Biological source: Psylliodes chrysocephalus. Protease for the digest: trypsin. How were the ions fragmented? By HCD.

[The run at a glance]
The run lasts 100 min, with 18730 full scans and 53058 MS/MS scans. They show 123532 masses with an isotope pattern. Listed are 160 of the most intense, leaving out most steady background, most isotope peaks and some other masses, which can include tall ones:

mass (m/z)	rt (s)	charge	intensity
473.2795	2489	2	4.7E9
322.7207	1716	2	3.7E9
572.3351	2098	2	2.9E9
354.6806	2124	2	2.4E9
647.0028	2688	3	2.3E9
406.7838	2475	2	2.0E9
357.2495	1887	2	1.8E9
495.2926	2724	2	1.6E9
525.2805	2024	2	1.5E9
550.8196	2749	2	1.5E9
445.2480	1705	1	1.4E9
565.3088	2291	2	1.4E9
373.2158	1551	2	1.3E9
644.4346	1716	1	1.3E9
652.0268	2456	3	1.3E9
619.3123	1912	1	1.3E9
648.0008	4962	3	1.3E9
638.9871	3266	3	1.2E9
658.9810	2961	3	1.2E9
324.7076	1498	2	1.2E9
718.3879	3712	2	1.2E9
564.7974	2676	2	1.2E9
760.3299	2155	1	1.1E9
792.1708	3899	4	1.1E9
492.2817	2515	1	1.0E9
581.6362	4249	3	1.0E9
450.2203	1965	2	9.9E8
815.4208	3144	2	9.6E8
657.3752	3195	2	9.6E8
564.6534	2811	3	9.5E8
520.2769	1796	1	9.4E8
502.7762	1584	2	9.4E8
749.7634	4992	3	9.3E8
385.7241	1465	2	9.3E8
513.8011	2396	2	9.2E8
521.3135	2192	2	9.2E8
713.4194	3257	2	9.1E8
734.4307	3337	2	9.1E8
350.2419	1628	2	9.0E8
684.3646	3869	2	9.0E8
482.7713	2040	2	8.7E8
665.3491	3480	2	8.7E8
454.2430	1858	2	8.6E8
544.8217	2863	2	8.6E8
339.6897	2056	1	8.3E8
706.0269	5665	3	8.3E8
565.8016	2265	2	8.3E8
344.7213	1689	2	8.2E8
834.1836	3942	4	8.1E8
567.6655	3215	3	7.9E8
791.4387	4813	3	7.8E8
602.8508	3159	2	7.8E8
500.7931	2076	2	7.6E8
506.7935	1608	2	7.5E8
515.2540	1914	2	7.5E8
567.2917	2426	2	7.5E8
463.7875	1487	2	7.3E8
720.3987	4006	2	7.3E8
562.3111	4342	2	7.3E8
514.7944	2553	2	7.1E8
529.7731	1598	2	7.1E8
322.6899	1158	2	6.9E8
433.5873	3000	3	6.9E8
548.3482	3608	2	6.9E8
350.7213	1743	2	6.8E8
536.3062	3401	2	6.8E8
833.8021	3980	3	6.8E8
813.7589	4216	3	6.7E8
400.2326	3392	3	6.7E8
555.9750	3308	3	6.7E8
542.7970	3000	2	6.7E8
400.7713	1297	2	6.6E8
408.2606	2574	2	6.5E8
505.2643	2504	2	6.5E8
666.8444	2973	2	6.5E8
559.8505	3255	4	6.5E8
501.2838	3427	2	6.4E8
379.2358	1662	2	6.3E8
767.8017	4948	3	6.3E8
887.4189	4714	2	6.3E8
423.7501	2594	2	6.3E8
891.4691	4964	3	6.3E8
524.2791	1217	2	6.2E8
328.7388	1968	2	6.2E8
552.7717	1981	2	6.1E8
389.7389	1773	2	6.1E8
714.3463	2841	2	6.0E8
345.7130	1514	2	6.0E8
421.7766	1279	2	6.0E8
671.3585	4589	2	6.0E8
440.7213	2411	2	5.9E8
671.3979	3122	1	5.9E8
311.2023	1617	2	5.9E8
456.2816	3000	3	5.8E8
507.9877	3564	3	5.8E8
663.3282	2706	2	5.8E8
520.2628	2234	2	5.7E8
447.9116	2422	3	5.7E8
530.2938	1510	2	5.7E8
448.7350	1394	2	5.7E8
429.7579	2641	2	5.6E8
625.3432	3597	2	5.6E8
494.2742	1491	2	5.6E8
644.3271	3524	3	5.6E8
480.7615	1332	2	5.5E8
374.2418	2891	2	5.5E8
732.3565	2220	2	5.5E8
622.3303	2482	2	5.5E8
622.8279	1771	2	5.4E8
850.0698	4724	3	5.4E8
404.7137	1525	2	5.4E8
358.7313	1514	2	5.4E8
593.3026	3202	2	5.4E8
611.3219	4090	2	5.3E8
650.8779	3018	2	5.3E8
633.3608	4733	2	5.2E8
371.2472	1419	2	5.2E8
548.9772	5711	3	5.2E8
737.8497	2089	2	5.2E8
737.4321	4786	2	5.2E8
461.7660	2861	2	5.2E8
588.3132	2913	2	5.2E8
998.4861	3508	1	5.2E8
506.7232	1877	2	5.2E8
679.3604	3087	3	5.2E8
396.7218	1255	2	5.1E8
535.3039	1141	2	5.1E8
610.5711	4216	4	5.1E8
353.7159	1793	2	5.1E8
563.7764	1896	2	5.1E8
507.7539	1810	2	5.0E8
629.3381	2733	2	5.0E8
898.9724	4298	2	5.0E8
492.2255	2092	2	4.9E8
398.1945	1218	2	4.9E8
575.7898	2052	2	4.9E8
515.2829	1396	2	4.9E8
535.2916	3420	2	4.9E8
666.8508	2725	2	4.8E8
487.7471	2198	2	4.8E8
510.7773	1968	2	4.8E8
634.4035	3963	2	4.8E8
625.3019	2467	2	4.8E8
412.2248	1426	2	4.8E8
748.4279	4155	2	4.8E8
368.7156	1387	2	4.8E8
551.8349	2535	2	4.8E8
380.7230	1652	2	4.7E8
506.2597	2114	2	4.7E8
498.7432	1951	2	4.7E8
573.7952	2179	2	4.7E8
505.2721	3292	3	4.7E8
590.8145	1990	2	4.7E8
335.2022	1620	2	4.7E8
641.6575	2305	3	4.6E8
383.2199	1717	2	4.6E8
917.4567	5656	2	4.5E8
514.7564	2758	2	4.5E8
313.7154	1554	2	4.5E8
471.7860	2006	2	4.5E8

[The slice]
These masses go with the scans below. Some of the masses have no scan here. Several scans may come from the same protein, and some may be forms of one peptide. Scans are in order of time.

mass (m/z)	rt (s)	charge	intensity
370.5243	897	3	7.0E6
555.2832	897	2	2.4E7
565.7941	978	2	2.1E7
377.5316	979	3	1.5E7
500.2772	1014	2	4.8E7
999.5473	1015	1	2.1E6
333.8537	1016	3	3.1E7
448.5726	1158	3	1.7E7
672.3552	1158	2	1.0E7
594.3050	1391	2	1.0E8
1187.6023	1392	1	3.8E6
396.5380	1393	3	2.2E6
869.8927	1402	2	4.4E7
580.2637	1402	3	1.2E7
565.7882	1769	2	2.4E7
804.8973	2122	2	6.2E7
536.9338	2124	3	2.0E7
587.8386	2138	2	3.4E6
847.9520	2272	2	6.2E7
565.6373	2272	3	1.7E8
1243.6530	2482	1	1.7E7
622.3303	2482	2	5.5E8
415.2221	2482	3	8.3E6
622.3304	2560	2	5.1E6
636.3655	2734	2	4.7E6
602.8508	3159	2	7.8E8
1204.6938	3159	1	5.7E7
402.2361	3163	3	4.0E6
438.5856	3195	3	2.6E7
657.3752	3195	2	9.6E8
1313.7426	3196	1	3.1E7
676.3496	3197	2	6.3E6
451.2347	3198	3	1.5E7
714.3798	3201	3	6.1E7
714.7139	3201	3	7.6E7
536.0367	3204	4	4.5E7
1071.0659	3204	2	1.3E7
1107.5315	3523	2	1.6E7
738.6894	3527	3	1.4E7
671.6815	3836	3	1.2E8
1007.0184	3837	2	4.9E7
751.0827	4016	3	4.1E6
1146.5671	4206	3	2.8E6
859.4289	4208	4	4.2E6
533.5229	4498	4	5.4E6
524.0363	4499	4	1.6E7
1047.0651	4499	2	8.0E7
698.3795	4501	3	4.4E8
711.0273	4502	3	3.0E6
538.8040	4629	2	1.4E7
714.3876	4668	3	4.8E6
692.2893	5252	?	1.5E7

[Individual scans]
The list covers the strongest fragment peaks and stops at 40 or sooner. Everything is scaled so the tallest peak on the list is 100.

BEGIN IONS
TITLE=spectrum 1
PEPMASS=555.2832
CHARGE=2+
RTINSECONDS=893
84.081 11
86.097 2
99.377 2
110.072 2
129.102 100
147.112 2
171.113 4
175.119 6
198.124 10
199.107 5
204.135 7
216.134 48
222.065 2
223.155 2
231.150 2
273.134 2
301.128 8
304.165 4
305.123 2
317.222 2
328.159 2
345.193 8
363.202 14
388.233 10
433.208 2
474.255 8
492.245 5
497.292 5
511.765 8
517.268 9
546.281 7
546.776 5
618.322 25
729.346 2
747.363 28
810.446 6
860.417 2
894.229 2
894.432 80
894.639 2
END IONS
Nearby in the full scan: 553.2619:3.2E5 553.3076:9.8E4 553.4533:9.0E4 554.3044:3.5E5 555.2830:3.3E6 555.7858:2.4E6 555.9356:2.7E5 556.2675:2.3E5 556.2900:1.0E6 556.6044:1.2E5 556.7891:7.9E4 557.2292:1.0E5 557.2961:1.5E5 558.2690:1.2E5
Fragment annotation: 175.119 is y1; 388.233 is y4; 517.268 is y5; 618.322 is y6; 747.363 is y7; 894.432 is y8; 511.765 is y9^2; 216.134 is b2; 363.202 is b3; 492.245 is b4; 729.346 is y7-H2O; 198.124 is b2-H2O; 199.107 is b2-NH3; 345.193 is b3-H2O; 546.281 is precursor-H2O^2; 84.081 is imm K-NH3
Putative peptide: SKFETEAAAR
Probability: 0.99
Source protein: Paramyosin (PSYICH_LOCUS13448, A0A9P0GES1)

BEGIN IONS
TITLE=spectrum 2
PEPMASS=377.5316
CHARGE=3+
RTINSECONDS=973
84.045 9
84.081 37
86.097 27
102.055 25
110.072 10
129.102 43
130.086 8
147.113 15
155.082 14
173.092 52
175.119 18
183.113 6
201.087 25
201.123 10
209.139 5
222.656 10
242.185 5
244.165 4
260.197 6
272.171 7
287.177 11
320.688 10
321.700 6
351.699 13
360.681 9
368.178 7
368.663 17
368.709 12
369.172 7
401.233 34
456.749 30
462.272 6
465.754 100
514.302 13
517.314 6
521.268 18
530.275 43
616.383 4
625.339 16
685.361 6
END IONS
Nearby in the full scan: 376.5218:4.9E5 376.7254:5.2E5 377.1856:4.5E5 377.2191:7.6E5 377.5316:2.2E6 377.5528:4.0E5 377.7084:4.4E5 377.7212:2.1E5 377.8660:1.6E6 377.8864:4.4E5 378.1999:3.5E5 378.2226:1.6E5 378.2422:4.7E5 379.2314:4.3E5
Fragment annotation: 175.119 is y1; 222.656 is y3^2; 287.177 is y4^2; 351.699 is y5^2; 401.233 is y6^2; 465.754 is y7^2; 530.275 is y8^2; 201.087 is b2; 685.361 is y5-NH3; 456.749 is y7-H2O^2; 521.268 is y8-H2O^2; 173.092 is a2; 84.045 is imm E-H2O; 86.097 is imm L/I; 102.055 is imm E
Putative peptide: AEEVEELRR
Probability: 0.99
Source protein: Paramyosin (PSYICH_LOCUS13448, A0A9P0GES1)

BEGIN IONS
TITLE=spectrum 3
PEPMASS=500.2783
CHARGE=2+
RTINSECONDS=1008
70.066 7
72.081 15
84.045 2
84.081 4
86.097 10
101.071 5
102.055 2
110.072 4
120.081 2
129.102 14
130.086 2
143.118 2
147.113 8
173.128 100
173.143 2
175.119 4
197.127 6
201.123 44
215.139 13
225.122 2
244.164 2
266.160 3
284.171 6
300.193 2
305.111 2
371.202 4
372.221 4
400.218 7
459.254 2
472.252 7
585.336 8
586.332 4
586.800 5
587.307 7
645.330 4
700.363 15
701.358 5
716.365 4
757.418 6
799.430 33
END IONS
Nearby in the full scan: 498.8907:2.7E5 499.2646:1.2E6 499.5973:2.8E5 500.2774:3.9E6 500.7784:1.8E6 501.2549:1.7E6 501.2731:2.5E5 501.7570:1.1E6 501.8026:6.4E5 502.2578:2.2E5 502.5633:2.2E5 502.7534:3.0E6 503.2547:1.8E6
Fragment annotation: 147.113 is y1; 284.171 is y2; 371.202 is y3; 472.252 is y4; 585.336 is y5; 700.363 is y6; 799.430 is y7; 400.218 is y7^2; 201.123 is b2; 300.193 is b3; 129.102 is y1-H2O; 130.086 is y1-NH3; 266.160 is y2-H2O; 173.128 is a2; 197.127 is internal IT-H2O; 215.139 is internal IT; 72.081 is imm V; 84.081 is imm K-NH3; 86.097 is imm L/I; 110.072 is imm H
Putative peptide: TVVDITSHK
Probability: 0.99
Source protein: Paramyosin (PSYICH_LOCUS13448, A0A9P0GES1)

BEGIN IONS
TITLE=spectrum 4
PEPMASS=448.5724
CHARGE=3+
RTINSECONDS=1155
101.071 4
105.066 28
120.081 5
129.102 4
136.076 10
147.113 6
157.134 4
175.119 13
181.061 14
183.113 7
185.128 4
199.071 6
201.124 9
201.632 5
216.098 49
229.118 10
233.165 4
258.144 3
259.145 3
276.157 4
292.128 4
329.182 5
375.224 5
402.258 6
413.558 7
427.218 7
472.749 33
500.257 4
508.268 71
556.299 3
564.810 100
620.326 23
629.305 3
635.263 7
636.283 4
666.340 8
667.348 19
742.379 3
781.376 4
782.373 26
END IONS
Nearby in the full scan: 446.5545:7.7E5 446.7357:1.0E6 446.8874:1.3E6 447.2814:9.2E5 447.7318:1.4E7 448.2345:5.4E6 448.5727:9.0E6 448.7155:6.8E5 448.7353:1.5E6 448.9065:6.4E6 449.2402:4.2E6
Fragment annotation: 175.119 is y1; 402.258 is y3; 201.632 is y3^2; 259.145 is y4^2; 472.749 is y8^2; 508.268 is y9^2; 564.810 is y10^2; 216.098 is b2; 329.182 is b3; 500.257 is y4-NH3; 629.305 is y5-NH3; 742.379 is y6-NH3; 556.299 is y10-NH3^2; 620.326 is y11-NH3^2; 199.071 is b2-NH3; 157.134 is internal LA-CO; 185.128 is internal LA; 101.071 is imm Q
Putative peptide: SQLAGQLEDARR
Probability: 0.99
Source protein: Paramyosin (PSYICH_LOCUS13448, A0A9P0GES1)

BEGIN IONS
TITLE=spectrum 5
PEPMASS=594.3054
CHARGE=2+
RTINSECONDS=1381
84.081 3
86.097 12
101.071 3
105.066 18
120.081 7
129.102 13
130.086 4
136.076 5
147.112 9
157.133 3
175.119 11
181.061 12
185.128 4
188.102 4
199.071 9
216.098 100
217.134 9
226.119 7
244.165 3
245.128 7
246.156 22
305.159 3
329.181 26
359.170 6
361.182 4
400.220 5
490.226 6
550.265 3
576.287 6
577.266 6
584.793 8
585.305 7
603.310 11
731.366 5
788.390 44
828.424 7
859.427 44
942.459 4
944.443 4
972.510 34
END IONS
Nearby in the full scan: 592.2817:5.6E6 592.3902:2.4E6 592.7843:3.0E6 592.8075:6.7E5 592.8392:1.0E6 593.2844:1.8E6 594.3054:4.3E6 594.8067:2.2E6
Relative to scan 4, the neutral mass is about 156.10 Da lighter. Shared peaks include scan 4's b2, b3 and y1. Moved by the same mass: scan 4's y3 to 246.156 (y2 here).
Fragment annotation: 175.119 is y1; 246.156 is y2; 361.182 is y3; 490.226 is y4; 603.310 is y5; 731.366 is y6; 788.390 is y7; 859.427 is y8; 972.510 is y9; 216.098 is b2; 329.181 is b3; 400.220 is b4; 585.305 is b6; 942.459 is b9; 199.071 is b2-NH3; 188.102 is a2; 157.133 is internal LA-CO; 185.128 is internal LA; 86.097 is imm L/I; 101.071 is imm Q
Putative peptide: SQLAGQLEDAR
Probability: 0.99
Source protein: Paramyosin (PSYICH_LOCUS13448, A0A9P0GES1)

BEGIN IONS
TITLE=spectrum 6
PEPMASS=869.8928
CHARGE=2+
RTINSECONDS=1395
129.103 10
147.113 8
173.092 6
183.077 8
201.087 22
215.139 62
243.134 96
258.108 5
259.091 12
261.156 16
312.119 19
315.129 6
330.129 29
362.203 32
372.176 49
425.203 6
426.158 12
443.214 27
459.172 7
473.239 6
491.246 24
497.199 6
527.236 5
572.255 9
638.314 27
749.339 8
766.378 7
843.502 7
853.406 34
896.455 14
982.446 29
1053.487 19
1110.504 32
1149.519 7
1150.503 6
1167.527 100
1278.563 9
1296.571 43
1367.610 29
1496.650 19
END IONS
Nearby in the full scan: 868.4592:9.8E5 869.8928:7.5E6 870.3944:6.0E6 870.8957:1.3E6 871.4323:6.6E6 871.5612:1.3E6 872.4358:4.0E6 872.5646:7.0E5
Fragment annotation: 147.113 is y1; 261.156 is y2; 362.203 is y3; 491.246 is y4; 638.314 is y5; 766.378 is y6; 853.406 is y7; 982.446 is y8; 1053.487 is y9; 1110.504 is y10; 1167.527 is y11; 1296.571 is y12; 1367.610 is y13; 1496.650 is y14; 243.134 is b2; 372.176 is b3; 443.214 is b4; 572.255 is b5; 129.103 is y1-H2O; 473.239 is y4-H2O; 1149.519 is y11-H2O; 1150.503 is y11-NH3; 1278.563 is y12-H2O; 425.203 is b4-H2O; 215.139 is a2; 173.092 is internal EA-CO; 183.077 is internal EA-H2O; 201.087 is internal EA; 258.108 is internal AEG; 259.091 is internal EE; 312.119 is internal EEA-H2O; 315.129 is internal AEGG; 330.129 is internal EEA; 459.172 is internal EEAE
Putative peptide: LEEAEGGAESQFETNK
Probability: 0.99
Source protein: Paramyosin (PSYICH_LOCUS13448, A0A9P0GES1)

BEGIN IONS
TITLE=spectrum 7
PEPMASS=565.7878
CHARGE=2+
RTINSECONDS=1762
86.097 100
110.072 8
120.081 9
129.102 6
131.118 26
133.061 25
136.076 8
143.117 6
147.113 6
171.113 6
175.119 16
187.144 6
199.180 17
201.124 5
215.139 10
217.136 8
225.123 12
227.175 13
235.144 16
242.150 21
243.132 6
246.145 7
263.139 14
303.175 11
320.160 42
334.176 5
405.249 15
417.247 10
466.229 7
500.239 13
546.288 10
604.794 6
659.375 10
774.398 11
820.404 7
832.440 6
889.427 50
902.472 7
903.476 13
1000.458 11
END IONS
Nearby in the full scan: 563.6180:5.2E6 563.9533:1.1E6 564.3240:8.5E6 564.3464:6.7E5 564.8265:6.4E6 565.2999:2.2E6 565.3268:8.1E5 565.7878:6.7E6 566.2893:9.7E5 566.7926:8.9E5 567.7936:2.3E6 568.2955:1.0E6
Fragment annotation: 175.119 is y1; 417.247 is y3; 546.288 is y4; 659.375 is y5; 774.398 is y6; 889.427 is y7; 242.150 is b2; 1000.458 is y8-NH3; 500.239 is y8-H2O^2; 225.123 is b2-NH3; 215.139 is internal LE-CO; 243.132 is internal LE; 86.097 is imm L/I
Putative peptide: LQDDLEIER
Probability: 0.99
Source protein: Paramyosin (PSYICH_LOCUS13448, A0A9P0GES1)

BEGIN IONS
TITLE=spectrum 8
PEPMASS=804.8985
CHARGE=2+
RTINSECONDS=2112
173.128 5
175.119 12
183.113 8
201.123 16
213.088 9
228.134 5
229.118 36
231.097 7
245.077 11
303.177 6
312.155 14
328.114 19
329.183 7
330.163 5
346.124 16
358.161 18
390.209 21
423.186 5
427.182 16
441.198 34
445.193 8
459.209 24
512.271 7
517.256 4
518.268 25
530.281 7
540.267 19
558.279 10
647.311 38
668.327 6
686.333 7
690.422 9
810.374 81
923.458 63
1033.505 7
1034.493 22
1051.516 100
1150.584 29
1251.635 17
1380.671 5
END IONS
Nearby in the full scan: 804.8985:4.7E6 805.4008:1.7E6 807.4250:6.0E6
Fragment annotation: 175.119 is y1; 303.177 is y2; 390.209 is y3; 518.268 is y4; 647.311 is y5; 810.374 is y6; 923.458 is y7; 1051.516 is y8; 1150.584 is y9; 1251.635 is y10; 1380.671 is y11; 229.118 is b2; 358.161 is b3; 459.209 is b4; 558.279 is b5; 686.333 is b6; 1033.505 is y8-H2O; 1034.493 is y8-NH3; 517.256 is y8-H2O^2; 441.198 is b4-H2O; 540.267 is b5-H2O; 668.327 is b6-H2O; 201.123 is a2; 330.163 is a3; 530.281 is a5; 213.088 is internal ET-H2O; 228.134 is internal VQ; 231.097 is internal ET; 245.077 is internal DE; 328.114 is internal DET-H2O; 329.183 is internal TVQ; 346.124 is internal DET; 445.193 is internal DETV
Putative peptide: LDETVQLYEQSQR
Probability: 0.99
Source protein: Paramyosin (PSYICH_LOCUS13448, A0A9P0GES1)

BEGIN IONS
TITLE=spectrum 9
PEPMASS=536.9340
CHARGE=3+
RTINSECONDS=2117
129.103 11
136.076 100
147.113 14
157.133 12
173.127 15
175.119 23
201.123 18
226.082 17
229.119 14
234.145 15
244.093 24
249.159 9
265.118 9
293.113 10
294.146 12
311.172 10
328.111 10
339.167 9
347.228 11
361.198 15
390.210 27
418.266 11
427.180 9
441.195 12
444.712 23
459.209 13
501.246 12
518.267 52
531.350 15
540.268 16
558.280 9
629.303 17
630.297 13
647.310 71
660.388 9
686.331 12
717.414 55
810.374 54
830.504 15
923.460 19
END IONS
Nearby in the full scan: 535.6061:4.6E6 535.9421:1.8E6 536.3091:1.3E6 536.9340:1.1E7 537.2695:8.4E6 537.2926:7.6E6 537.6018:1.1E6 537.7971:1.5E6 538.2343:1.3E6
Same neutral mass as scan 8, at another charge and at about the same time. The peaks in common include that scan's b5, b6, y1, y3, y4, y5, y6 and y7.
Fragment annotation: 175.119 is y1; 390.210 is y3; 518.267 is y4; 647.310 is y5; 810.374 is y6; 923.460 is y7; 229.119 is b2; 459.209 is b4; 558.280 is b5; 686.331 is b6; 501.246 is y4-NH3; 629.303 is y5-H2O; 441.195 is b4-H2O; 540.268 is b5-H2O; 201.123 is a2; 265.118 is internal YE-CO; 293.113 is internal YE; 136.076 is imm Y
Putative peptide: LDETVQLYEQSQR
Probability: 0.99
Source protein: Paramyosin (PSYICH_LOCUS13448, A0A9P0GES1)

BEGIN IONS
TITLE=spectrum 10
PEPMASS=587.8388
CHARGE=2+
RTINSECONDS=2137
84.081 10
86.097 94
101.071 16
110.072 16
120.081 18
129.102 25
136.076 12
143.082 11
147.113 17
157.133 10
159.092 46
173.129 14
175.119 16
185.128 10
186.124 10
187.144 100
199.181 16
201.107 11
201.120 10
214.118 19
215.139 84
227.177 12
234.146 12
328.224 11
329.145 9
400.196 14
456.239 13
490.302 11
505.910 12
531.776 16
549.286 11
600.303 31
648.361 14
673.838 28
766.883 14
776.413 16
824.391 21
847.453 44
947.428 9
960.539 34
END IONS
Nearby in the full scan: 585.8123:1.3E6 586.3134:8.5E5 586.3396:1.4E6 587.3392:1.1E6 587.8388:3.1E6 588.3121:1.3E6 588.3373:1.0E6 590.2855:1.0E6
Fragment annotation: 147.113 is y1; 234.146 is y2; 549.286 is y5; 648.361 is y6; 776.413 is y7; 847.453 is y8; 960.539 is y9; 215.139 is b2; 328.224 is b3; 129.102 is y1-H2O; 187.144 is a2; 157.133 is internal IA-CO; 185.128 is internal IA; 199.181 is internal LI-CO; 227.177 is internal LI; 84.081 is imm K-NH3; 86.097 is imm L/I; 101.071 is imm Q
Putative peptide: TLIAQVESVSK
Probability: 0.99
Source protein: Paramyosin (PSYICH_LOCUS13448, A0A9P0GES1)

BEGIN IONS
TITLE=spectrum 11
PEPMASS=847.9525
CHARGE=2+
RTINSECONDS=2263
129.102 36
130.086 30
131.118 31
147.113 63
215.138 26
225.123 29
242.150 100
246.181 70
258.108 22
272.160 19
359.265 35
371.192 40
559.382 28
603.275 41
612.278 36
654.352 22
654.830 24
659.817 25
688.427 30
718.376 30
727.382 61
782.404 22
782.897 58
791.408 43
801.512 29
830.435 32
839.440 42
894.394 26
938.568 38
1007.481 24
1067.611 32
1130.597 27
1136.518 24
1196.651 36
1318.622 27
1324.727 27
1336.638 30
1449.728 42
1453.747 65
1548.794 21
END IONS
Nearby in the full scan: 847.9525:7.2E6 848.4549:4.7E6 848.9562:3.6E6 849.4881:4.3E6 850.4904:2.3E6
Fragment annotation: 147.113 is y1; 246.181 is y2; 359.265 is y3; 559.382 is y5; 688.427 is y6; 801.512 is y7; 938.568 is y8; 1067.611 is y9; 1196.651 is y10; 1324.727 is y11; 1453.747 is y12; 727.382 is y12^2; 791.408 is y13^2; 242.150 is b2; 371.192 is b3; 894.394 is b7; 1007.481 is b8; 1136.518 is b9; 612.278 is b10^2; 1336.638 is b11; 1449.728 is b12; 1548.794 is b13; 129.102 is y1-H2O; 130.086 is y1-NH3; 654.352 is y11-NH3^2; 718.376 is y12-H2O^2; 782.404 is y13-H2O^2; 782.897 is y13-NH3^2; 225.123 is b2-NH3; 603.275 is b10-H2O^2; 1318.622 is b11-H2O; 659.817 is b11-H2O^2; 839.440 is precursor-NH3^2; 258.108 is internal QE
Putative peptide: IQEQEEHIESLLVK
Probability: 0.99
Source protein: Paramyosin (PSYICH_LOCUS13448, A0A9P0GES1)

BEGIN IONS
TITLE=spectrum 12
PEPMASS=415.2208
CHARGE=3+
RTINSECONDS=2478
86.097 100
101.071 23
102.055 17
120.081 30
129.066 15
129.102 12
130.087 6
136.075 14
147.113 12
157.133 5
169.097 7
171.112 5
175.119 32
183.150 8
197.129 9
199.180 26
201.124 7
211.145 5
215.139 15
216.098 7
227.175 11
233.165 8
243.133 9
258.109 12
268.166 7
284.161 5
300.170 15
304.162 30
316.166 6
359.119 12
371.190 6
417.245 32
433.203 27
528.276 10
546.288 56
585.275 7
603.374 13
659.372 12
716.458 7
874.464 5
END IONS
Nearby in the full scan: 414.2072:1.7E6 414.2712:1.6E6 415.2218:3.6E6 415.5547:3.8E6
Compared with scan 7, the neutral mass is about 113.08 Da heavier. Recurring here: that scan's y1, y3, y4 and y5.
Fragment annotation: 175.119 is y1; 304.162 is y2; 417.245 is y3; 546.288 is y4; 659.372 is y5; 227.175 is b2; 528.276 is y4-H2O; 199.180 is a2; 215.139 is internal LE-CO; 243.133 is internal LE; 359.119 is internal QDD; 86.097 is imm L/I; 101.071 is imm Q; 102.055 is imm E
Putative peptide: LLQDDLEIER
Probability: 0.99
Source protein: Paramyosin (PSYICH_LOCUS13448, A0A9P0GES1)

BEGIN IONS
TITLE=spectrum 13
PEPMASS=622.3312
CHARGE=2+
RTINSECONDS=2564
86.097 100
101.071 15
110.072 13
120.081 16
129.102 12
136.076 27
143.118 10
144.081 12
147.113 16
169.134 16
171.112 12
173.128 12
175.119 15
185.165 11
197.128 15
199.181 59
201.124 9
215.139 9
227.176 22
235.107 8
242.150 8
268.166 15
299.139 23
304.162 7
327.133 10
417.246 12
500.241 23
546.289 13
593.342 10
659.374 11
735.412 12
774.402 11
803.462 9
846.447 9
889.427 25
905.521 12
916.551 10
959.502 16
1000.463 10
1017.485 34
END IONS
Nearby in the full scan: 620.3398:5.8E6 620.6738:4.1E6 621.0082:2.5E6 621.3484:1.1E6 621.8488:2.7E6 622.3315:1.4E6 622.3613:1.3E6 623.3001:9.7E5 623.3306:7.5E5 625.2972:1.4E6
Same neutral mass as scan 12, in a different charge state. Recurring here: that scan's b2, y1, y2, y3, y4 and y5.
Fragment annotation: 175.119 is y1; 304.162 is y2; 417.246 is y3; 546.289 is y4; 659.374 is y5; 774.402 is y6; 889.427 is y7; 1017.485 is y8; 227.176 is b2; 1000.463 is y8-NH3; 500.241 is y8-H2O^2; 199.181 is a2; 242.150 is internal LQ; 86.097 is imm L/I; 101.071 is imm Q
Putative peptide: LLQDDLEIER
Probability: 0.99
Source protein: Paramyosin (PSYICH_LOCUS13448, A0A9P0GES1)

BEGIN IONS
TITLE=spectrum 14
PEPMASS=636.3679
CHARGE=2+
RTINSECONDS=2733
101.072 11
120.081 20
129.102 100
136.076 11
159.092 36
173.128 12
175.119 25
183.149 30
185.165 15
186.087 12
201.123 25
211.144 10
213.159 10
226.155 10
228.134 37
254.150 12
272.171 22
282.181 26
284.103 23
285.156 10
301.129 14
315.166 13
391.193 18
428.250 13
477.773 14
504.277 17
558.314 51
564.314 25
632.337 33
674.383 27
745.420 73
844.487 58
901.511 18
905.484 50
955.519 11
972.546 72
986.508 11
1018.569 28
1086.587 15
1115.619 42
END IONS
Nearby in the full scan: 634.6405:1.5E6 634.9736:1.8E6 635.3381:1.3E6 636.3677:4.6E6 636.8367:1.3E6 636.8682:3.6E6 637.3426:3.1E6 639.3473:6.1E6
Fragment annotation: 175.119 is y1; 391.193 is y3; 504.277 is y4; 632.337 is y5; 745.420 is y6; 844.487 is y7; 972.546 is y8; 201.123 is b2; 428.250 is b4; 955.519 is y8-NH3; 477.773 is y8-H2O^2; 282.181 is b3-H2O; 173.128 is a2; 315.166 is internal SVQ; 101.072 is imm Q
Putative peptide: LSVQVIQLSER
Probability: 0.99
Source protein: Paramyosin (PSYICH_LOCUS13448, A0A9P0GES1)

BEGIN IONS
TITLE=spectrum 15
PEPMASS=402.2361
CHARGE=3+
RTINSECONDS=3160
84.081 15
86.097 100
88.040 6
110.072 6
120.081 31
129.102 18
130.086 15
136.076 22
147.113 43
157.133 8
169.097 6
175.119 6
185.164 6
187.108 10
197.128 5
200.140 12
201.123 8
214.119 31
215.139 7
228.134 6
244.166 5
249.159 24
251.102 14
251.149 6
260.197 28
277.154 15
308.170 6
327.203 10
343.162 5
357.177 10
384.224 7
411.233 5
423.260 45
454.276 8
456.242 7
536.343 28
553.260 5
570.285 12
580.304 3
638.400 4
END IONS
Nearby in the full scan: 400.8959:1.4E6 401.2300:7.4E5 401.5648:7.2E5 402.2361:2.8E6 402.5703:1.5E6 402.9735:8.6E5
Fragment annotation: 147.113 is y1; 260.197 is y2; 423.260 is y3; 536.343 is y4; 214.119 is b2; 327.203 is b3; 456.242 is b4; 570.285 is b5; 129.102 is y1-H2O; 130.086 is y1-NH3; 553.260 is b5-NH3; 200.140 is internal NI-CO; 228.134 is internal NI; 249.159 is internal IY-CO; 277.154 is internal IY; 343.162 is internal ENV; 357.177 is internal NIE; 84.081 is imm K-NH3; 86.097 is imm L/I; 136.076 is imm Y
Putative peptide: VNIENVIYLK
Probability: 0.99
Source protein: Paramyosin (PSYICH_LOCUS13448, A0A9P0GES1)

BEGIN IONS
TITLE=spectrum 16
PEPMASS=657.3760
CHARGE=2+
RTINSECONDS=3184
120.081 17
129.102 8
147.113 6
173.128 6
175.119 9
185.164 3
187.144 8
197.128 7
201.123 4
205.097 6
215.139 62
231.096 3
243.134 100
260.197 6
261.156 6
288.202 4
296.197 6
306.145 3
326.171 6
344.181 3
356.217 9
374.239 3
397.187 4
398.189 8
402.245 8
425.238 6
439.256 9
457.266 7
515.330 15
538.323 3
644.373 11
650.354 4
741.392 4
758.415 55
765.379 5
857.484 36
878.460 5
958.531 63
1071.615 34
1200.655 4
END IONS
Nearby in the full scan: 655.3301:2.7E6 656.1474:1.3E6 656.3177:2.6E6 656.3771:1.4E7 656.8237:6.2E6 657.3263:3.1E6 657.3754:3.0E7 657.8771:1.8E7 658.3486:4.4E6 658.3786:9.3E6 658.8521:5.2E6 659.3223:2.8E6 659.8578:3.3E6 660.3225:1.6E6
Fragment annotation: 175.119 is y1; 288.202 is y2; 402.245 is y3; 515.330 is y4; 644.373 is y5; 758.415 is y6; 857.484 is y7; 958.531 is y8; 1071.615 is y9; 1200.655 is y10; 243.134 is b2; 356.217 is b3; 457.266 is b4; 741.392 is y6-NH3; 439.256 is b4-H2O; 538.323 is b5-H2O; 215.139 is a2; 173.128 is internal TV-CO; 201.123 is internal TV; 326.171 is internal EIT-H2O; 344.181 is internal EIT
Putative peptide: LEITVNELNIR
Probability: 0.99
Source protein: Paramyosin (PSYICH_LOCUS13448, A0A9P0GES1)
Further peaks fit a co-eluting peptide: FGTELDFEINK, charge 2, m/z 656.83; its peaks: 147.113 is y1; 205.097 is b2; 261.156 is y2; 306.145 is b3; 374.239 is y3; 650.354 is y5; 765.379 is y6; 878.460 is y7

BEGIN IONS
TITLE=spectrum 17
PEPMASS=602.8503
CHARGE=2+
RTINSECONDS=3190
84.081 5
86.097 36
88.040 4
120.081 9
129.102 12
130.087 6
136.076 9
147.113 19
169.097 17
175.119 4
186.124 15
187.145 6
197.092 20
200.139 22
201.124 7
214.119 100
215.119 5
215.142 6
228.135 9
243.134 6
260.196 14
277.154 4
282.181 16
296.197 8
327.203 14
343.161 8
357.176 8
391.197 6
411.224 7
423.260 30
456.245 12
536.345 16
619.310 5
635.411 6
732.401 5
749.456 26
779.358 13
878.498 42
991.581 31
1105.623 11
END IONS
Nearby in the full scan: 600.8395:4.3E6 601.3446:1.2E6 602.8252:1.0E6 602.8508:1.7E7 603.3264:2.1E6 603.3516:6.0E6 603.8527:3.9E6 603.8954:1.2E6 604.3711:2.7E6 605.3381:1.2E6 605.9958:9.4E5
Same neutral mass as scan 15, in a different charge state and at about the same time. Shared peaks include that scan's b2, b3, b4, y1, y2, y3 and y4.
Fragment annotation: 147.113 is y1; 260.196 is y2; 423.260 is y3; 536.345 is y4; 635.411 is y5; 749.456 is y6; 878.498 is y7; 991.581 is y8; 1105.623 is y9; 214.119 is b2; 327.203 is b3; 456.245 is b4; 129.102 is y1-H2O; 130.087 is y1-NH3; 197.092 is b2-NH3; 186.124 is a2; 200.139 is internal NI-CO; 228.135 is internal NI; 243.134 is internal IE; 277.154 is internal IY; 343.161 is internal ENV; 357.176 is internal NIE; 84.081 is imm K-NH3; 86.097 is imm L/I; 136.076 is imm Y
Putative peptide: VNIENVIYLK
Probability: 0.99
Source protein: Paramyosin (PSYICH_LOCUS13448, A0A9P0GES1)

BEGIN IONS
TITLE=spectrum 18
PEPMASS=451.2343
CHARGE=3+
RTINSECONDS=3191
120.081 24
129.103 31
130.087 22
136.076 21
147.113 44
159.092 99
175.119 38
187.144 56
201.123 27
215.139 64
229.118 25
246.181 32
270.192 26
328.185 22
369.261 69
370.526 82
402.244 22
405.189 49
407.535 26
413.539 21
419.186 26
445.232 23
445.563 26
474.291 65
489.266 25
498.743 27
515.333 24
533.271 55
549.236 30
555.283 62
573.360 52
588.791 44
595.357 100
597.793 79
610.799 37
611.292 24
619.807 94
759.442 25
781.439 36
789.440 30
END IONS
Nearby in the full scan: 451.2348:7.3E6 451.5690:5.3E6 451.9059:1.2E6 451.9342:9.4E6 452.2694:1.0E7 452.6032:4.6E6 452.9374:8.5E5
Against scan 16, this peptide measures about 37.94 Da heavier. Shared peaks include that scan's y1, y3 and y4.
Fragment annotation: 175.119 is y1; 402.244 is y3; 515.333 is y4; 498.743 is y8^2; 555.283 is y9^2; 370.526 is y9^3; 619.807 is y10^2; 413.539 is y10^3; 270.192 is y2-H2O; 610.799 is y10-H2O^2; 611.292 is y10-NH3^2; 215.139 is a2; 445.232 is precursor-H2O^3; 445.563 is precursor-NH3^3
Putative peptide: LEITVNELNIR, carrying a calcium ion in place of two protons (+37.947 Da) at an undetermined site
Probability: 0.90
Source protein: Paramyosin (PSYICH_LOCUS13448, A0A9P0GES1)

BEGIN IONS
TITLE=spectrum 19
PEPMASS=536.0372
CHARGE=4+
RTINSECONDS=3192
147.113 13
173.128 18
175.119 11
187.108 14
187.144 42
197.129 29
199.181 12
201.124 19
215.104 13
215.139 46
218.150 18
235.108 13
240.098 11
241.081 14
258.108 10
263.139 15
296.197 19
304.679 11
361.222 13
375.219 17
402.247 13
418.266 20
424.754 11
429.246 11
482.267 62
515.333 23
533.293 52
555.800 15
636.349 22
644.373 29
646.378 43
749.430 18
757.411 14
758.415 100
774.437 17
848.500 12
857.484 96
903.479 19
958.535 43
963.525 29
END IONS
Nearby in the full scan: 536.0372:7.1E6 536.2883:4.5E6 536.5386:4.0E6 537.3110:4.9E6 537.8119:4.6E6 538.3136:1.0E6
Fragment annotation: 147.113 is y1; 218.150 is y2; 418.266 is y4; 533.293 is y5; 646.378 is y6; 774.437 is y7; 903.479 is y8; 636.349 is b5; 749.430 is b6; 375.219 is b6^2; 848.500 is b7; 424.754 is b7^2; 963.525 is b8; 482.267 is b8^2; 555.800 is b9^2; 201.124 is y2-NH3; 757.411 is y7-NH3
Putative peptide: KHQEIIVDFQEQIDSLAK
Probability: 0.99
Source protein: Paramyosin (PSYICH_LOCUS13448, A0A9P0GES1)

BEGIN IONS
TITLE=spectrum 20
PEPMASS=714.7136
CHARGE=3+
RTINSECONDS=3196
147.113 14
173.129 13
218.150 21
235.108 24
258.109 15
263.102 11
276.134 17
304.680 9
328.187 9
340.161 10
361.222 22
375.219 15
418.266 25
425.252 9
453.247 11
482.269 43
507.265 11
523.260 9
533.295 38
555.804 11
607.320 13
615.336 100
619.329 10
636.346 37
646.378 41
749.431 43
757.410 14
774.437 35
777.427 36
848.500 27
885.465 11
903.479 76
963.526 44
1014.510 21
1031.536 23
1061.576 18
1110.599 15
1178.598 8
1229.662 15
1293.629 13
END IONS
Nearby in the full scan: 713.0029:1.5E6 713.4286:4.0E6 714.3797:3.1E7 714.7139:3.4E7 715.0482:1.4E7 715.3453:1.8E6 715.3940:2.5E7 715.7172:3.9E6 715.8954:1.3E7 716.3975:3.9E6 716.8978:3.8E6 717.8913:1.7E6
Fragment annotation: 147.113 is y1; 218.150 is y2; 418.266 is y4; 533.295 is y5; 646.378 is y6; 774.437 is y7; 903.479 is y8; 1031.536 is y9; 1178.598 is y10; 1293.629 is y11; 523.260 is b4; 636.346 is b5; 749.431 is b6; 375.219 is b6^2; 848.500 is b7; 963.526 is b8; 482.269 is b8^2; 1110.599 is b9; 555.804 is b9^2; 757.410 is y7-NH3; 885.465 is y8-H2O; 1014.510 is y9-NH3; 507.265 is y9-H2O^2; 235.108 is internal DF-CO; 258.109 is internal QE; 263.102 is internal DF; 276.134 is internal FQ; 328.187 is internal IVD
Putative peptide: KHQEIIVDFQEQIDSLAK via the M+1 peak
Probability: 0.99
Source protein: Paramyosin (PSYICH_LOCUS13448, A0A9P0GES1)

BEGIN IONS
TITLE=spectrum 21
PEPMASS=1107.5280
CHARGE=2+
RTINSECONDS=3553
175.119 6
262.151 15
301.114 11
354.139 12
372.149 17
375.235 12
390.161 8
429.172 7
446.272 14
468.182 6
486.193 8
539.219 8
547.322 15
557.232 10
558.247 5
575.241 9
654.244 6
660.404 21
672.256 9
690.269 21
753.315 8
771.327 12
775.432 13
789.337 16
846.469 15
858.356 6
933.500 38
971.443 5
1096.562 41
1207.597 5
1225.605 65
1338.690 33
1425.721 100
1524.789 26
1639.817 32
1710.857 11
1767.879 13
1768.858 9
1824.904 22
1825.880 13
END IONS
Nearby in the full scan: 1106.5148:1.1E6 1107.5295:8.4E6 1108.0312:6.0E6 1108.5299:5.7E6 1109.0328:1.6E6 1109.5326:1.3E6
Fragment annotation: 175.119 is y1; 262.151 is y2; 375.235 is y3; 446.272 is y4; 547.322 is y5; 660.404 is y6; 775.432 is y7; 846.469 is y8; 933.500 is y9; 1096.562 is y10; 1225.605 is y11; 1338.690 is y12; 1425.721 is y13; 1524.789 is y14; 1639.817 is y15; 1710.857 is y16; 1767.879 is y17; 1824.904 is y18; 390.161 is b5; 575.241 is b8; 690.269 is b9; 789.337 is b10; 1207.597 is y11-H2O; 301.114 is b4-H2O; 372.149 is b5-H2O; 429.172 is b6-H2O; 486.193 is b7-H2O; 557.232 is b8-H2O; 672.256 is b9-H2O; 771.327 is b10-H2O; 858.356 is b11-H2O; 971.443 is b12-H2O
Putative peptide: SSGSAGGADVSIEYSADLTALSR
Probability: 0.99
Source protein: Paramyosin (PSYICH_LOCUS13448, A0A9P0GES1)

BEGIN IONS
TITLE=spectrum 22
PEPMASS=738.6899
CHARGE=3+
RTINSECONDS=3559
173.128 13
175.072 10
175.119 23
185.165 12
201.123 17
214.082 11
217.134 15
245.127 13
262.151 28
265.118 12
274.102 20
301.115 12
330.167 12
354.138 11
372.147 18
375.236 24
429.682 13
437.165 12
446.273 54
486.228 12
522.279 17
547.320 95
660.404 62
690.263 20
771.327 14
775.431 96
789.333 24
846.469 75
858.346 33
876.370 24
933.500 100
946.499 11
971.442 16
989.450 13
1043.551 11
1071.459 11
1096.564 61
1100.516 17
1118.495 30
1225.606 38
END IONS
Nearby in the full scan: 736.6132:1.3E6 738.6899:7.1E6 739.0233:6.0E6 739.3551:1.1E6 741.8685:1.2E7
The same neutral mass as scan 21, at another charge and at about the same time. The peaks in common include scan 21's y4, y5, y6, y7, y8, y9, y10 and y11.
Fragment annotation: 175.119 is y1; 262.151 is y2; 375.236 is y3; 446.273 is y4; 547.320 is y5; 660.404 is y6; 775.431 is y7; 846.469 is y8; 933.500 is y9; 1096.564 is y10; 1225.606 is y11; 175.072 is b2; 690.263 is b9; 789.333 is b10; 876.370 is b11; 989.450 is b12; 1118.495 is b13; 245.127 is y2-NH3; 214.082 is b3-H2O; 301.115 is b4-H2O; 372.147 is b5-H2O; 771.327 is b10-H2O; 971.442 is b12-H2O; 173.128 is internal SI-CO; 201.123 is internal SI; 274.102 is internal SAD; 330.167 is internal SIE; 437.165 is internal YSAD
Putative peptide: SSGSAGGADVSIEYSADLTALSR
Probability: 0.99
Source protein: Paramyosin (PSYICH_LOCUS13448, A0A9P0GES1)

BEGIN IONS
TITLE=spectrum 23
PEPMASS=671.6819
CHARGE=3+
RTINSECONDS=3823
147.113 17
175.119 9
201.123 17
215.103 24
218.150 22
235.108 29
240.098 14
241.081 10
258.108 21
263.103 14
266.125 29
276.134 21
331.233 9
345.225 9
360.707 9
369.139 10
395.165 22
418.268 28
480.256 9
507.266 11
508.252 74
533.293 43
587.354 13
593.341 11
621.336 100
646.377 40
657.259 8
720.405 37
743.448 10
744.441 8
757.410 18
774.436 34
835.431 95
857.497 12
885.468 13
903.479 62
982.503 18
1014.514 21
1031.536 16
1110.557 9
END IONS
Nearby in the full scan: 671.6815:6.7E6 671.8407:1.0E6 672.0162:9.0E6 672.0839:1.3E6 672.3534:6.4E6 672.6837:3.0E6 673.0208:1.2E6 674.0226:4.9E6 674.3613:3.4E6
Relative to scan 19, the neutral mass is about 128.10 Da lighter. Shared peaks include scan 19's y1, y2, y4, y5, y6, y7 and y8. Shifted by that mass, divided by the ion's charge: that scan's b5 to 508.252 (b4 here), b6 to 621.336 (b5 here), b7 to 720.405 (b6 here), b7^2 to 360.707 (b6^2 here), b8 to 835.431 (b7 here).
Fragment annotation: 147.113 is y1; 218.150 is y2; 331.233 is y3; 418.268 is y4; 533.293 is y5; 646.377 is y6; 774.436 is y7; 903.479 is y8; 1031.536 is y9; 266.125 is b2; 395.165 is b3; 508.252 is b4; 621.336 is b5; 720.405 is b6; 360.707 is b6^2; 835.431 is b7; 982.503 is b8; 1110.557 is b9; 201.123 is y2-NH3; 757.410 is y7-NH3; 885.468 is y8-H2O; 1014.514 is y9-NH3; 507.266 is y9-H2O^2; 480.256 is a4; 593.341 is a5; 215.103 is internal VD; 235.108 is internal DF-CO; 240.098 is internal QE-H2O; 258.108 is internal QE; 263.103 is internal DF; 276.134 is internal FQ
Putative peptide: HQEIIVDFQEQIDSLAK
Probability: 0.99
Source protein: Paramyosin (PSYICH_LOCUS13448, A0A9P0GES1)

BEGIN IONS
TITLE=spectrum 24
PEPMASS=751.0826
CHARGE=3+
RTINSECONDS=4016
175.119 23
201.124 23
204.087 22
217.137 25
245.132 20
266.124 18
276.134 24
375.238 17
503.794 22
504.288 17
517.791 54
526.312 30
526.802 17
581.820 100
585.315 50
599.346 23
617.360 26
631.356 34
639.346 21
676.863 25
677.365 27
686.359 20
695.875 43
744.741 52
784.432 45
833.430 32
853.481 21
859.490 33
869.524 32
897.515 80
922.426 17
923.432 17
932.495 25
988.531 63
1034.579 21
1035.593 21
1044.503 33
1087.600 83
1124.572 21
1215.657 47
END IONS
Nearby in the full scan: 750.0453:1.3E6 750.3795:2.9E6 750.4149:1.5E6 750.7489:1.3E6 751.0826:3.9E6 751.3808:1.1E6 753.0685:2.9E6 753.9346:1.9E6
Fragment annotation: 175.119 is y1; 375.238 is y3; 617.360 is y5; 859.490 is y7; 988.531 is y8; 1087.600 is y9; 1215.657 is y10; 676.863 is y11^2; 599.346 is b5; 784.432 is b7; 897.515 is b8; 1034.579 is b9; 517.791 is b9^2; 581.820 is b10^2; 631.356 is b11^2; 695.875 is b12^2; 869.524 is a8; 744.741 is precursor-NH3^3; 201.124 is internal SI; 266.124 is internal HQ; 677.365 is y11^2 M+1
Putative peptide: RSILEANLHQVEIELESIR via the M+2 peak
Probability: 0.99
Source protein: Paramyosin (PSYICH_LOCUS13448, A0A9P0GES1)

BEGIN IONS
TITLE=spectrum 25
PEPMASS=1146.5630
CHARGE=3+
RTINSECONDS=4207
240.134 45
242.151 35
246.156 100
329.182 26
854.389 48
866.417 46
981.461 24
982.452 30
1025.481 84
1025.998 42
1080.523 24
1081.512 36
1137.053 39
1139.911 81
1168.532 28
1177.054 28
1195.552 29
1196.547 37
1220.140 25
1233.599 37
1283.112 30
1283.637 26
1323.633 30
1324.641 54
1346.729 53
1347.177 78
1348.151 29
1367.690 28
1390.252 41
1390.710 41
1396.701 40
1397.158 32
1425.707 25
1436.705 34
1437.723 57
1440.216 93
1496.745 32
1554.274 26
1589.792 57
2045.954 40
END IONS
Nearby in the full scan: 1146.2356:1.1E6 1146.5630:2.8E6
Fragment annotation: 854.389 is y7; 1168.532 is y11; 1177.054 is y21^2; 1233.599 is y22^2; 1347.177 is y24^2; 1396.701 is y25^2; 1440.216 is y26^2; 1496.745 is y27^2; 1554.274 is y28^2; 1589.792 is y29^2; 329.182 is b3; 240.134 is b2-H2O; 1390.710 is b26-NH3^2; 1139.911 is precursor-H2O^3
Putative peptide: EKADLSVQVIQLSERLEEAEGGAESQFETN[Deamidated]K via the M+2 peak
Probability: 0.40
Competing matches: EKADLSVQVIQLSERLEEAEGGAESQ[Deamidated]FETNK via the M+2 peak (prob. 0.05)
Source protein: Paramyosin (PSYICH_LOCUS13448, A0A9P0GES1), if the peptide is right

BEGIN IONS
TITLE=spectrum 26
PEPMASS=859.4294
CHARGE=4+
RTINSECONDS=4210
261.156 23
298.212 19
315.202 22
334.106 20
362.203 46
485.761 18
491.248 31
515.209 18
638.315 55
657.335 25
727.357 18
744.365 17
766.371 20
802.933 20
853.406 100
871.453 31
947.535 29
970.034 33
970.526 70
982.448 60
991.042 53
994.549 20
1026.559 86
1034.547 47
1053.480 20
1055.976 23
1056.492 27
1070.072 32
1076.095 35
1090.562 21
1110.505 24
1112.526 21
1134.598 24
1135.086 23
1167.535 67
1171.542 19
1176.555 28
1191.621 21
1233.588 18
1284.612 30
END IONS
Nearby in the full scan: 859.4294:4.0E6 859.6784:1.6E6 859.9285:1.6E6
Against scan 6, this peptide measures about 1695.92 Da heavier. The peaks in common include that scan's y4, y5, y6, y7, y8, y9, y10 and y11.
Fragment annotation: 261.156 is y2; 362.203 is y3; 491.248 is y4; 638.315 is y5; 766.371 is y6; 853.406 is y7; 982.448 is y8; 1053.480 is y9; 1110.505 is y10; 1167.535 is y11; 1055.976 is y19^2; 1112.526 is y20^2; 1176.555 is y21^2; 871.453 is b8; 970.526 is b9; 485.761 is b9^2; 970.034 is b17^2; 1034.547 is b18^2; 1070.072 is b19^2; 1134.598 is b20^2; 1191.621 is b22^2
Putative peptide: EKADLSVQVIQLSERLEEAEGGAESQFETNK
Probability: 0.99
Source protein: Paramyosin (PSYICH_LOCUS13448, A0A9P0GES1)
Further peaks fit a co-eluting peptide: VNSVAWSPDSQLVASGSLDTSIIIWHVEKPAK, charge 4, m/z 859.46; its peaks: 315.202 is y3; 657.335 is b6; 744.365 is b7; 994.549 is y8; 1171.542 is b11

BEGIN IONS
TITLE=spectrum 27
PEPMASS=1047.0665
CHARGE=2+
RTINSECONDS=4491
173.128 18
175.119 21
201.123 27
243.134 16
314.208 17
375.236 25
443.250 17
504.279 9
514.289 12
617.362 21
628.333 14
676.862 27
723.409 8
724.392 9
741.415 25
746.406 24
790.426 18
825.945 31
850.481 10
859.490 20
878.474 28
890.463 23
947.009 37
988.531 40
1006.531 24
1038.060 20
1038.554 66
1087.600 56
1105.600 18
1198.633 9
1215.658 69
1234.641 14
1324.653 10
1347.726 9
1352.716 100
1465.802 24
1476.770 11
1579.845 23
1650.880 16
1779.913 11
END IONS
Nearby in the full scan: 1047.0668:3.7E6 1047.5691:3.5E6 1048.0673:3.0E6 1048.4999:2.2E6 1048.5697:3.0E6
Fragment annotation: 175.119 is y1; 375.236 is y3; 504.279 is y4; 617.362 is y5; 746.406 is y6; 859.490 is y7; 988.531 is y8; 1087.600 is y9; 1215.658 is y10; 1352.716 is y11; 676.862 is y11^2; 1465.802 is y12; 1579.845 is y13; 790.426 is y13^2; 1650.880 is y14; 825.945 is y14^2; 1779.913 is y15; 890.463 is y15^2; 947.009 is y16^2; 201.123 is b2; 314.208 is b3; 443.250 is b4; 514.289 is b5; 628.333 is b6; 741.415 is b7; 878.474 is b8; 1006.531 is b9; 1105.600 is b10; 1234.641 is b11; 1347.726 is b12; 1476.770 is b13; 1198.633 is y10-NH3; 723.409 is b7-H2O; 724.392 is b7-NH3; 173.128 is a2; 850.481 is a8; 1038.060 is precursor-H2O^2; 1038.554 is precursor-NH3^2; 243.134 is internal LE
Putative peptide: SILEANLHQVEIELESIR
Probability: 0.99
Source protein: Paramyosin (PSYICH_LOCUS13448, A0A9P0GES1)

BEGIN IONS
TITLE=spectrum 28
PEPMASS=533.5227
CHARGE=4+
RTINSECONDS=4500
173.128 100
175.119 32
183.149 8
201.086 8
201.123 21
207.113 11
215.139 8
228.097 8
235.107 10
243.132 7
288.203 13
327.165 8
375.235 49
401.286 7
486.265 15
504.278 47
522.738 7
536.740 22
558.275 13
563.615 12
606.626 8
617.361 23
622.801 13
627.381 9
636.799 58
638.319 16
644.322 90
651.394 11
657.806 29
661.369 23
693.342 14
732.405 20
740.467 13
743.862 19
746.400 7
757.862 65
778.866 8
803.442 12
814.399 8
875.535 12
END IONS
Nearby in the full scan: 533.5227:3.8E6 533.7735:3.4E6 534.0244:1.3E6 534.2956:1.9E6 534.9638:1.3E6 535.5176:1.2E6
Relative to scan 27, the neutral mass is about 37.94 Da heavier. Recurring here: scan 27's b2, y1, y3, y4, y5 and y6.
Fragment annotation: 175.119 is y1; 288.203 is y2; 375.235 is y3; 504.278 is y4; 617.361 is y5; 746.400 is y6; 606.626 is y15^3; 644.322 is y16^3; 201.123 is b2; 522.738 is b9^2; 636.799 is b11^2; 693.342 is b12^2; 757.862 is b13^2; 814.399 is b14^2; 486.265 is y4-H2O; 173.128 is a2; 215.139 is internal EI-CO; 243.132 is internal EI
Putative peptide: SILEANLHQVEIELESIR plus a calcium ion in place of two protons (+37.947 Da), site not determined
Probability: 0.90
Source protein: Paramyosin (PSYICH_LOCUS13448, A0A9P0GES1)

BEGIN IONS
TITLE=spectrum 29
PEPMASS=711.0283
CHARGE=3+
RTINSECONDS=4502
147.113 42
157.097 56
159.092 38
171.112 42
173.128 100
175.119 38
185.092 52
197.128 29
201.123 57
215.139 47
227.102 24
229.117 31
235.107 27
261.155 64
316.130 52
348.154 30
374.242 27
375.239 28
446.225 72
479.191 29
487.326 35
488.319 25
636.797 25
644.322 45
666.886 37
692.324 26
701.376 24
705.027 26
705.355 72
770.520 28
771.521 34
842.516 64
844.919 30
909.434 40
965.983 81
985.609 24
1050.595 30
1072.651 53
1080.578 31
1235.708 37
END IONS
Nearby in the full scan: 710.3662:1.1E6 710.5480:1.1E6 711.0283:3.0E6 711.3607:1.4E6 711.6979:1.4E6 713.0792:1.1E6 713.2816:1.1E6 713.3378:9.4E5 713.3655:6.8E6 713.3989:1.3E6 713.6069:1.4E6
Fragment annotation: 175.119 is y1; 375.239 is y3; 909.434 is y15^2; 965.983 is y16^2; 644.322 is y16^3; 201.123 is b2; 636.797 is b11^2; 173.128 is a2; 705.027 is precursor-H2O^3; 705.355 is precursor-NH3^3
Putative peptide: SILEANLHQVEIELESIR with a calcium ion in place of two protons (+37.947 Da); the site is not settled
Probability: 0.40
Source protein: Paramyosin (PSYICH_LOCUS13448, A0A9P0GES1), if the peptide is right

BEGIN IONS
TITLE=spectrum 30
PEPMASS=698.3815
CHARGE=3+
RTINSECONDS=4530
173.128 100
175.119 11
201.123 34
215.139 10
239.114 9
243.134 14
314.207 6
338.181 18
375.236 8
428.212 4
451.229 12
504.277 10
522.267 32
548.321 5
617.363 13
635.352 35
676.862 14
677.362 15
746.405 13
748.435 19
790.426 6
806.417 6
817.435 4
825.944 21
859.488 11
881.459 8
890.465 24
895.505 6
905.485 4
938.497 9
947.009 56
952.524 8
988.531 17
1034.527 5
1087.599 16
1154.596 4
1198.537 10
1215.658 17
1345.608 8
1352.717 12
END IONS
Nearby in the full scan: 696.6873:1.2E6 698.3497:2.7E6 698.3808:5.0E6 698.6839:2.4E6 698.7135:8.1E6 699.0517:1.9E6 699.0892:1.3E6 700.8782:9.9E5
Same neutral mass as scan 27, at another charge. Shared peaks include that scan's y9, y10, y11, y11^2, y13^2, y14^2, y15^2 and y16^2.
Fragment annotation: 175.119 is y1; 375.236 is y3; 504.277 is y4; 617.363 is y5; 746.405 is y6; 859.488 is y7; 988.531 is y8; 1087.599 is y9; 1215.658 is y10; 1352.717 is y11; 676.862 is y11^2; 790.426 is y13^2; 825.944 is y14^2; 890.465 is y15^2; 947.009 is y16^2; 201.123 is b2; 314.207 is b3; 817.435 is y14-NH3^2; 881.459 is y15-H2O^2; 938.497 is y16-NH3^2; 173.128 is a2; 215.139 is internal LE-CO; 243.134 is internal LE; 428.212 is internal LEAN; 677.362 is y11^2 M+1
Putative peptide: SILEANLHQVEIELESIR
Probability: 0.99
Source protein: Paramyosin (PSYICH_LOCUS13448, A0A9P0GES1)

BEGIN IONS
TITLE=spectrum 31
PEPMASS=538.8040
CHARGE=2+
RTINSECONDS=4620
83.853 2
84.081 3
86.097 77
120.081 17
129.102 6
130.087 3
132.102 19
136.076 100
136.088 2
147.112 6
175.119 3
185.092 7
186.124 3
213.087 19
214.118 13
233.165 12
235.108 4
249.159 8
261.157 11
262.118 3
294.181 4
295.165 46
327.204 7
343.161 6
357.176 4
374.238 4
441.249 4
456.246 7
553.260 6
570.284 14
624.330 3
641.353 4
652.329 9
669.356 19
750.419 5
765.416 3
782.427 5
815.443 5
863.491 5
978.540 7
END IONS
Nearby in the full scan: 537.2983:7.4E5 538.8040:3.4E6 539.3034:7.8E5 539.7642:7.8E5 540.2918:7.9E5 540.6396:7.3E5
Relative to scan 17, the neutral mass is about 128.09 Da lighter. Recurring here: scan 17's b2, b3 and b4. Shifted by that mass: that scan's y2 to 132.102 (y1 here), y3 to 295.165 (y2 here), y8 to 863.491 (y7 here).
Fragment annotation: 132.102 is y1; 295.165 is y2; 863.491 is y7; 214.118 is b2; 327.204 is b3; 456.246 is b4; 570.284 is b5; 669.356 is b6; 782.427 is b7; 553.260 is b5-NH3; 652.329 is b6-NH3; 765.416 is b7-NH3; 186.124 is a2; 343.161 is internal ENV; 357.176 is internal NIE; 86.097 is imm L/I; 136.076 is imm Y
Putative peptide: VNIENVIYL
Probability: 0.99
Source protein: Paramyosin (PSYICH_LOCUS13448, A0A9P0GES1)

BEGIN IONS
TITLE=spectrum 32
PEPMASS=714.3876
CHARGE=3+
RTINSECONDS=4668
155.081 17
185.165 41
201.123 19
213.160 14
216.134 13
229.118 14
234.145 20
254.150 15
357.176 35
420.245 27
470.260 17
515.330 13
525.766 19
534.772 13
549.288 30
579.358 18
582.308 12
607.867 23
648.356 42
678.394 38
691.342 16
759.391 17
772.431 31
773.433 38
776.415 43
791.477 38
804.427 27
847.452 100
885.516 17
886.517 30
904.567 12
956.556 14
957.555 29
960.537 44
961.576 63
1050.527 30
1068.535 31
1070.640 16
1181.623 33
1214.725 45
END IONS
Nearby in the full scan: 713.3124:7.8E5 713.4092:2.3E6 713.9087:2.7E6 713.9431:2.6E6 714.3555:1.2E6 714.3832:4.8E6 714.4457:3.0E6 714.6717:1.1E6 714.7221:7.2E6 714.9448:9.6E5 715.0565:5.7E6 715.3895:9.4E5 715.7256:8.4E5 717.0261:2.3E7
Against scan 10, the neutral mass is about 966.48 Da heavier. The peaks in common include scan 10's y2, y5, y6, y7, y8 and y9. Moved by the same mass: scan 10's b2 to 1181.623 (b10 here).
Fragment annotation: 234.145 is y2; 420.245 is y4; 549.288 is y5; 648.356 is y6; 776.415 is y7; 847.452 is y8; 960.537 is y9; 216.134 is b2; 691.342 is b6; 804.427 is b7; 1068.535 is b9; 534.772 is b9^2; 1181.623 is b10; 759.391 is y7-NH3; 1050.527 is b9-H2O; 525.766 is b9-H2O^2; 582.308 is b10-H2O^2
Putative peptide: SKFQAEIYTLIAQVESVSK
Probability: 0.99
Source protein: Paramyosin (PSYICH_LOCUS13448, A0A9P0GES1)
Further peaks fit a co-eluting peptide: DIQLALGLDLQAR, charge 2, m/z 713.41; its peaks: 229.118 is b2; 357.176 is b3; 470.260 is b4; 772.431 is y7; 885.516 is y8; 956.556 is y9

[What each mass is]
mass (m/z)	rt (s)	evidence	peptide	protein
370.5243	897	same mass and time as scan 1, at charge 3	SKFETEAAAR	Paramyosin (A0A9P0GES1)
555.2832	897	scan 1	SKFETEAAAR	Paramyosin (A0A9P0GES1)
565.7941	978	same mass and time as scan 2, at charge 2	AEEVEELRR	Paramyosin (A0A9P0GES1)
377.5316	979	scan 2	AEEVEELRR	Paramyosin (A0A9P0GES1)
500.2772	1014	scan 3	TVVDITSHK	Paramyosin (A0A9P0GES1)
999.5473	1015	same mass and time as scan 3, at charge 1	TVVDITSHK	Paramyosin (A0A9P0GES1)
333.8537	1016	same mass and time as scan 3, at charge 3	TVVDITSHK	Paramyosin (A0A9P0GES1)
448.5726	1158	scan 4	SQLAGQLEDARR	Paramyosin (A0A9P0GES1)
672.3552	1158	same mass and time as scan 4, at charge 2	SQLAGQLEDARR	Paramyosin (A0A9P0GES1)
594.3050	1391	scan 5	SQLAGQLEDAR	Paramyosin (A0A9P0GES1)
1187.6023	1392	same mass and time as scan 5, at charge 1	SQLAGQLEDAR	Paramyosin (A0A9P0GES1)
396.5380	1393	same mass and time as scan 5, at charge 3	SQLAGQLEDAR	Paramyosin (A0A9P0GES1)
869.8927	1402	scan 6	LEEAEGGAESQFETNK	Paramyosin (A0A9P0GES1)
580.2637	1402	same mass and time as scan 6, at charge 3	LEEAEGGAESQFETNK	Paramyosin (A0A9P0GES1)
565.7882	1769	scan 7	LQDDLEIER	Paramyosin (A0A9P0GES1)
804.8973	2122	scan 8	LDETVQLYEQSQR	Paramyosin (A0A9P0GES1)
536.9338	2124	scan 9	LDETVQLYEQSQR	Paramyosin (A0A9P0GES1)
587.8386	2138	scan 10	TLIAQVESVSK	Paramyosin (A0A9P0GES1)
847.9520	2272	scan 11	IQEQEEHIESLLVK	Paramyosin (A0A9P0GES1)
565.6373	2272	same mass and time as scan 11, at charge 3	IQEQEEHIESLLVK	Paramyosin (A0A9P0GES1)
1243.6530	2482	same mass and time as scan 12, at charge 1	LLQDDLEIER	Paramyosin (A0A9P0GES1)
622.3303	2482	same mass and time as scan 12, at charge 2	LLQDDLEIER	Paramyosin (A0A9P0GES1)
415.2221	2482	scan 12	LLQDDLEIER	Paramyosin (A0A9P0GES1)
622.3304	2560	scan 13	LLQDDLEIER	Paramyosin (A0A9P0GES1)
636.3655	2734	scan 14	LSVQVIQLSER	Paramyosin (A0A9P0GES1)
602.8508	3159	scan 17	VNIENVIYLK	Paramyosin (A0A9P0GES1)
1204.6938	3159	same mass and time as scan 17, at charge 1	VNIENVIYLK	Paramyosin (A0A9P0GES1)
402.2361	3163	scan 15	VNIENVIYLK	Paramyosin (A0A9P0GES1)
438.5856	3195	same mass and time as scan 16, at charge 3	LEITVNELNIR	Paramyosin (A0A9P0GES1)
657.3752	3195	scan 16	LEITVNELNIR	Paramyosin (A0A9P0GES1)
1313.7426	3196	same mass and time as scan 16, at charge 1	LEITVNELNIR	Paramyosin (A0A9P0GES1)
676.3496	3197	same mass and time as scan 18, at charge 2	LEITVNELNIR, carrying a calcium ion in place of two protons (+37.947 Da) at an undetermined site	Paramyosin (A0A9P0GES1)
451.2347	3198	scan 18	LEITVNELNIR and a calcium ion in place of two protons (+37.947 Da), position not fixed by the fragments	Paramyosin (A0A9P0GES1)
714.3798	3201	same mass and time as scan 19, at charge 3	KHQEIIVDFQEQIDSLAK	Paramyosin (A0A9P0GES1)
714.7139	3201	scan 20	KHQEIIVDFQEQIDSLAK via the M+1 peak	Paramyosin (A0A9P0GES1)
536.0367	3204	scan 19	KHQEIIVDFQEQIDSLAK	Paramyosin (A0A9P0GES1)
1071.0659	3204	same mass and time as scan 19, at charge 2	KHQEIIVDFQEQIDSLAK	Paramyosin (A0A9P0GES1)
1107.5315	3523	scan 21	SSGSAGGADVSIEYSADLTALSR	Paramyosin (A0A9P0GES1)
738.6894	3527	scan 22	SSGSAGGADVSIEYSADLTALSR	Paramyosin (A0A9P0GES1)
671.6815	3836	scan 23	HQEIIVDFQEQIDSLAK	Paramyosin (A0A9P0GES1)
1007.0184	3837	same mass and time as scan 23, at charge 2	HQEIIVDFQEQIDSLAK	Paramyosin (A0A9P0GES1)
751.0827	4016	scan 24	RSILEANLHQVEIELESIR via the M+2 peak	Paramyosin (A0A9P0GES1)
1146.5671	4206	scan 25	EKADLSVQVIQLSERLEEAEGGAESQFETN[Deamidated]K via the M+2 peak (only a guess)	Paramyosin (A0A9P0GES1), if the peptide is right
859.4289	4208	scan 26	EKADLSVQVIQLSERLEEAEGGAESQFETNK	Paramyosin (A0A9P0GES1)
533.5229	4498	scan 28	SILEANLHQVEIELESIR, carrying a calcium ion in place of two protons (+37.947 Da) at an undetermined site	Paramyosin (A0A9P0GES1)
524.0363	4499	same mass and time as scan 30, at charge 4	SILEANLHQVEIELESIR	Paramyosin (A0A9P0GES1)
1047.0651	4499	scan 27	SILEANLHQVEIELESIR	Paramyosin (A0A9P0GES1)
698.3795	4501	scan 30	SILEANLHQVEIELESIR	Paramyosin (A0A9P0GES1)
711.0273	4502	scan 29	SILEANLHQVEIELESIR + a calcium ion in place of two protons (+37.947 Da) (site open) (only a guess)	Paramyosin (A0A9P0GES1), if the peptide is right
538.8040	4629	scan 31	VNIENVIYL	Paramyosin (A0A9P0GES1)
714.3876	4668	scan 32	SKFQAEIYTLIAQVESVSK	Paramyosin (A0A9P0GES1)
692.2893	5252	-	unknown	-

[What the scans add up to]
- Scans 1, 2, 3, 4, 5, 6, 7, 8, 9, 10, 11, 12, 13, 14, 15, 16, 17, 18, 19, 20, 21, 22, 23, 24, 26, 27, 28, 30, 31 and 32: 22 peptides of Paramyosin (PSYICH_LOCUS13448, A0A9P0GES1). These scans cover residues 16-38, 45-54, 63-93, 123-140, 150-168, 180-190, 197-205, 224-245, 254-272, 301-319, 325-338 and 388-400 of its 878 residues. Scans 25 and 29 may belong here too.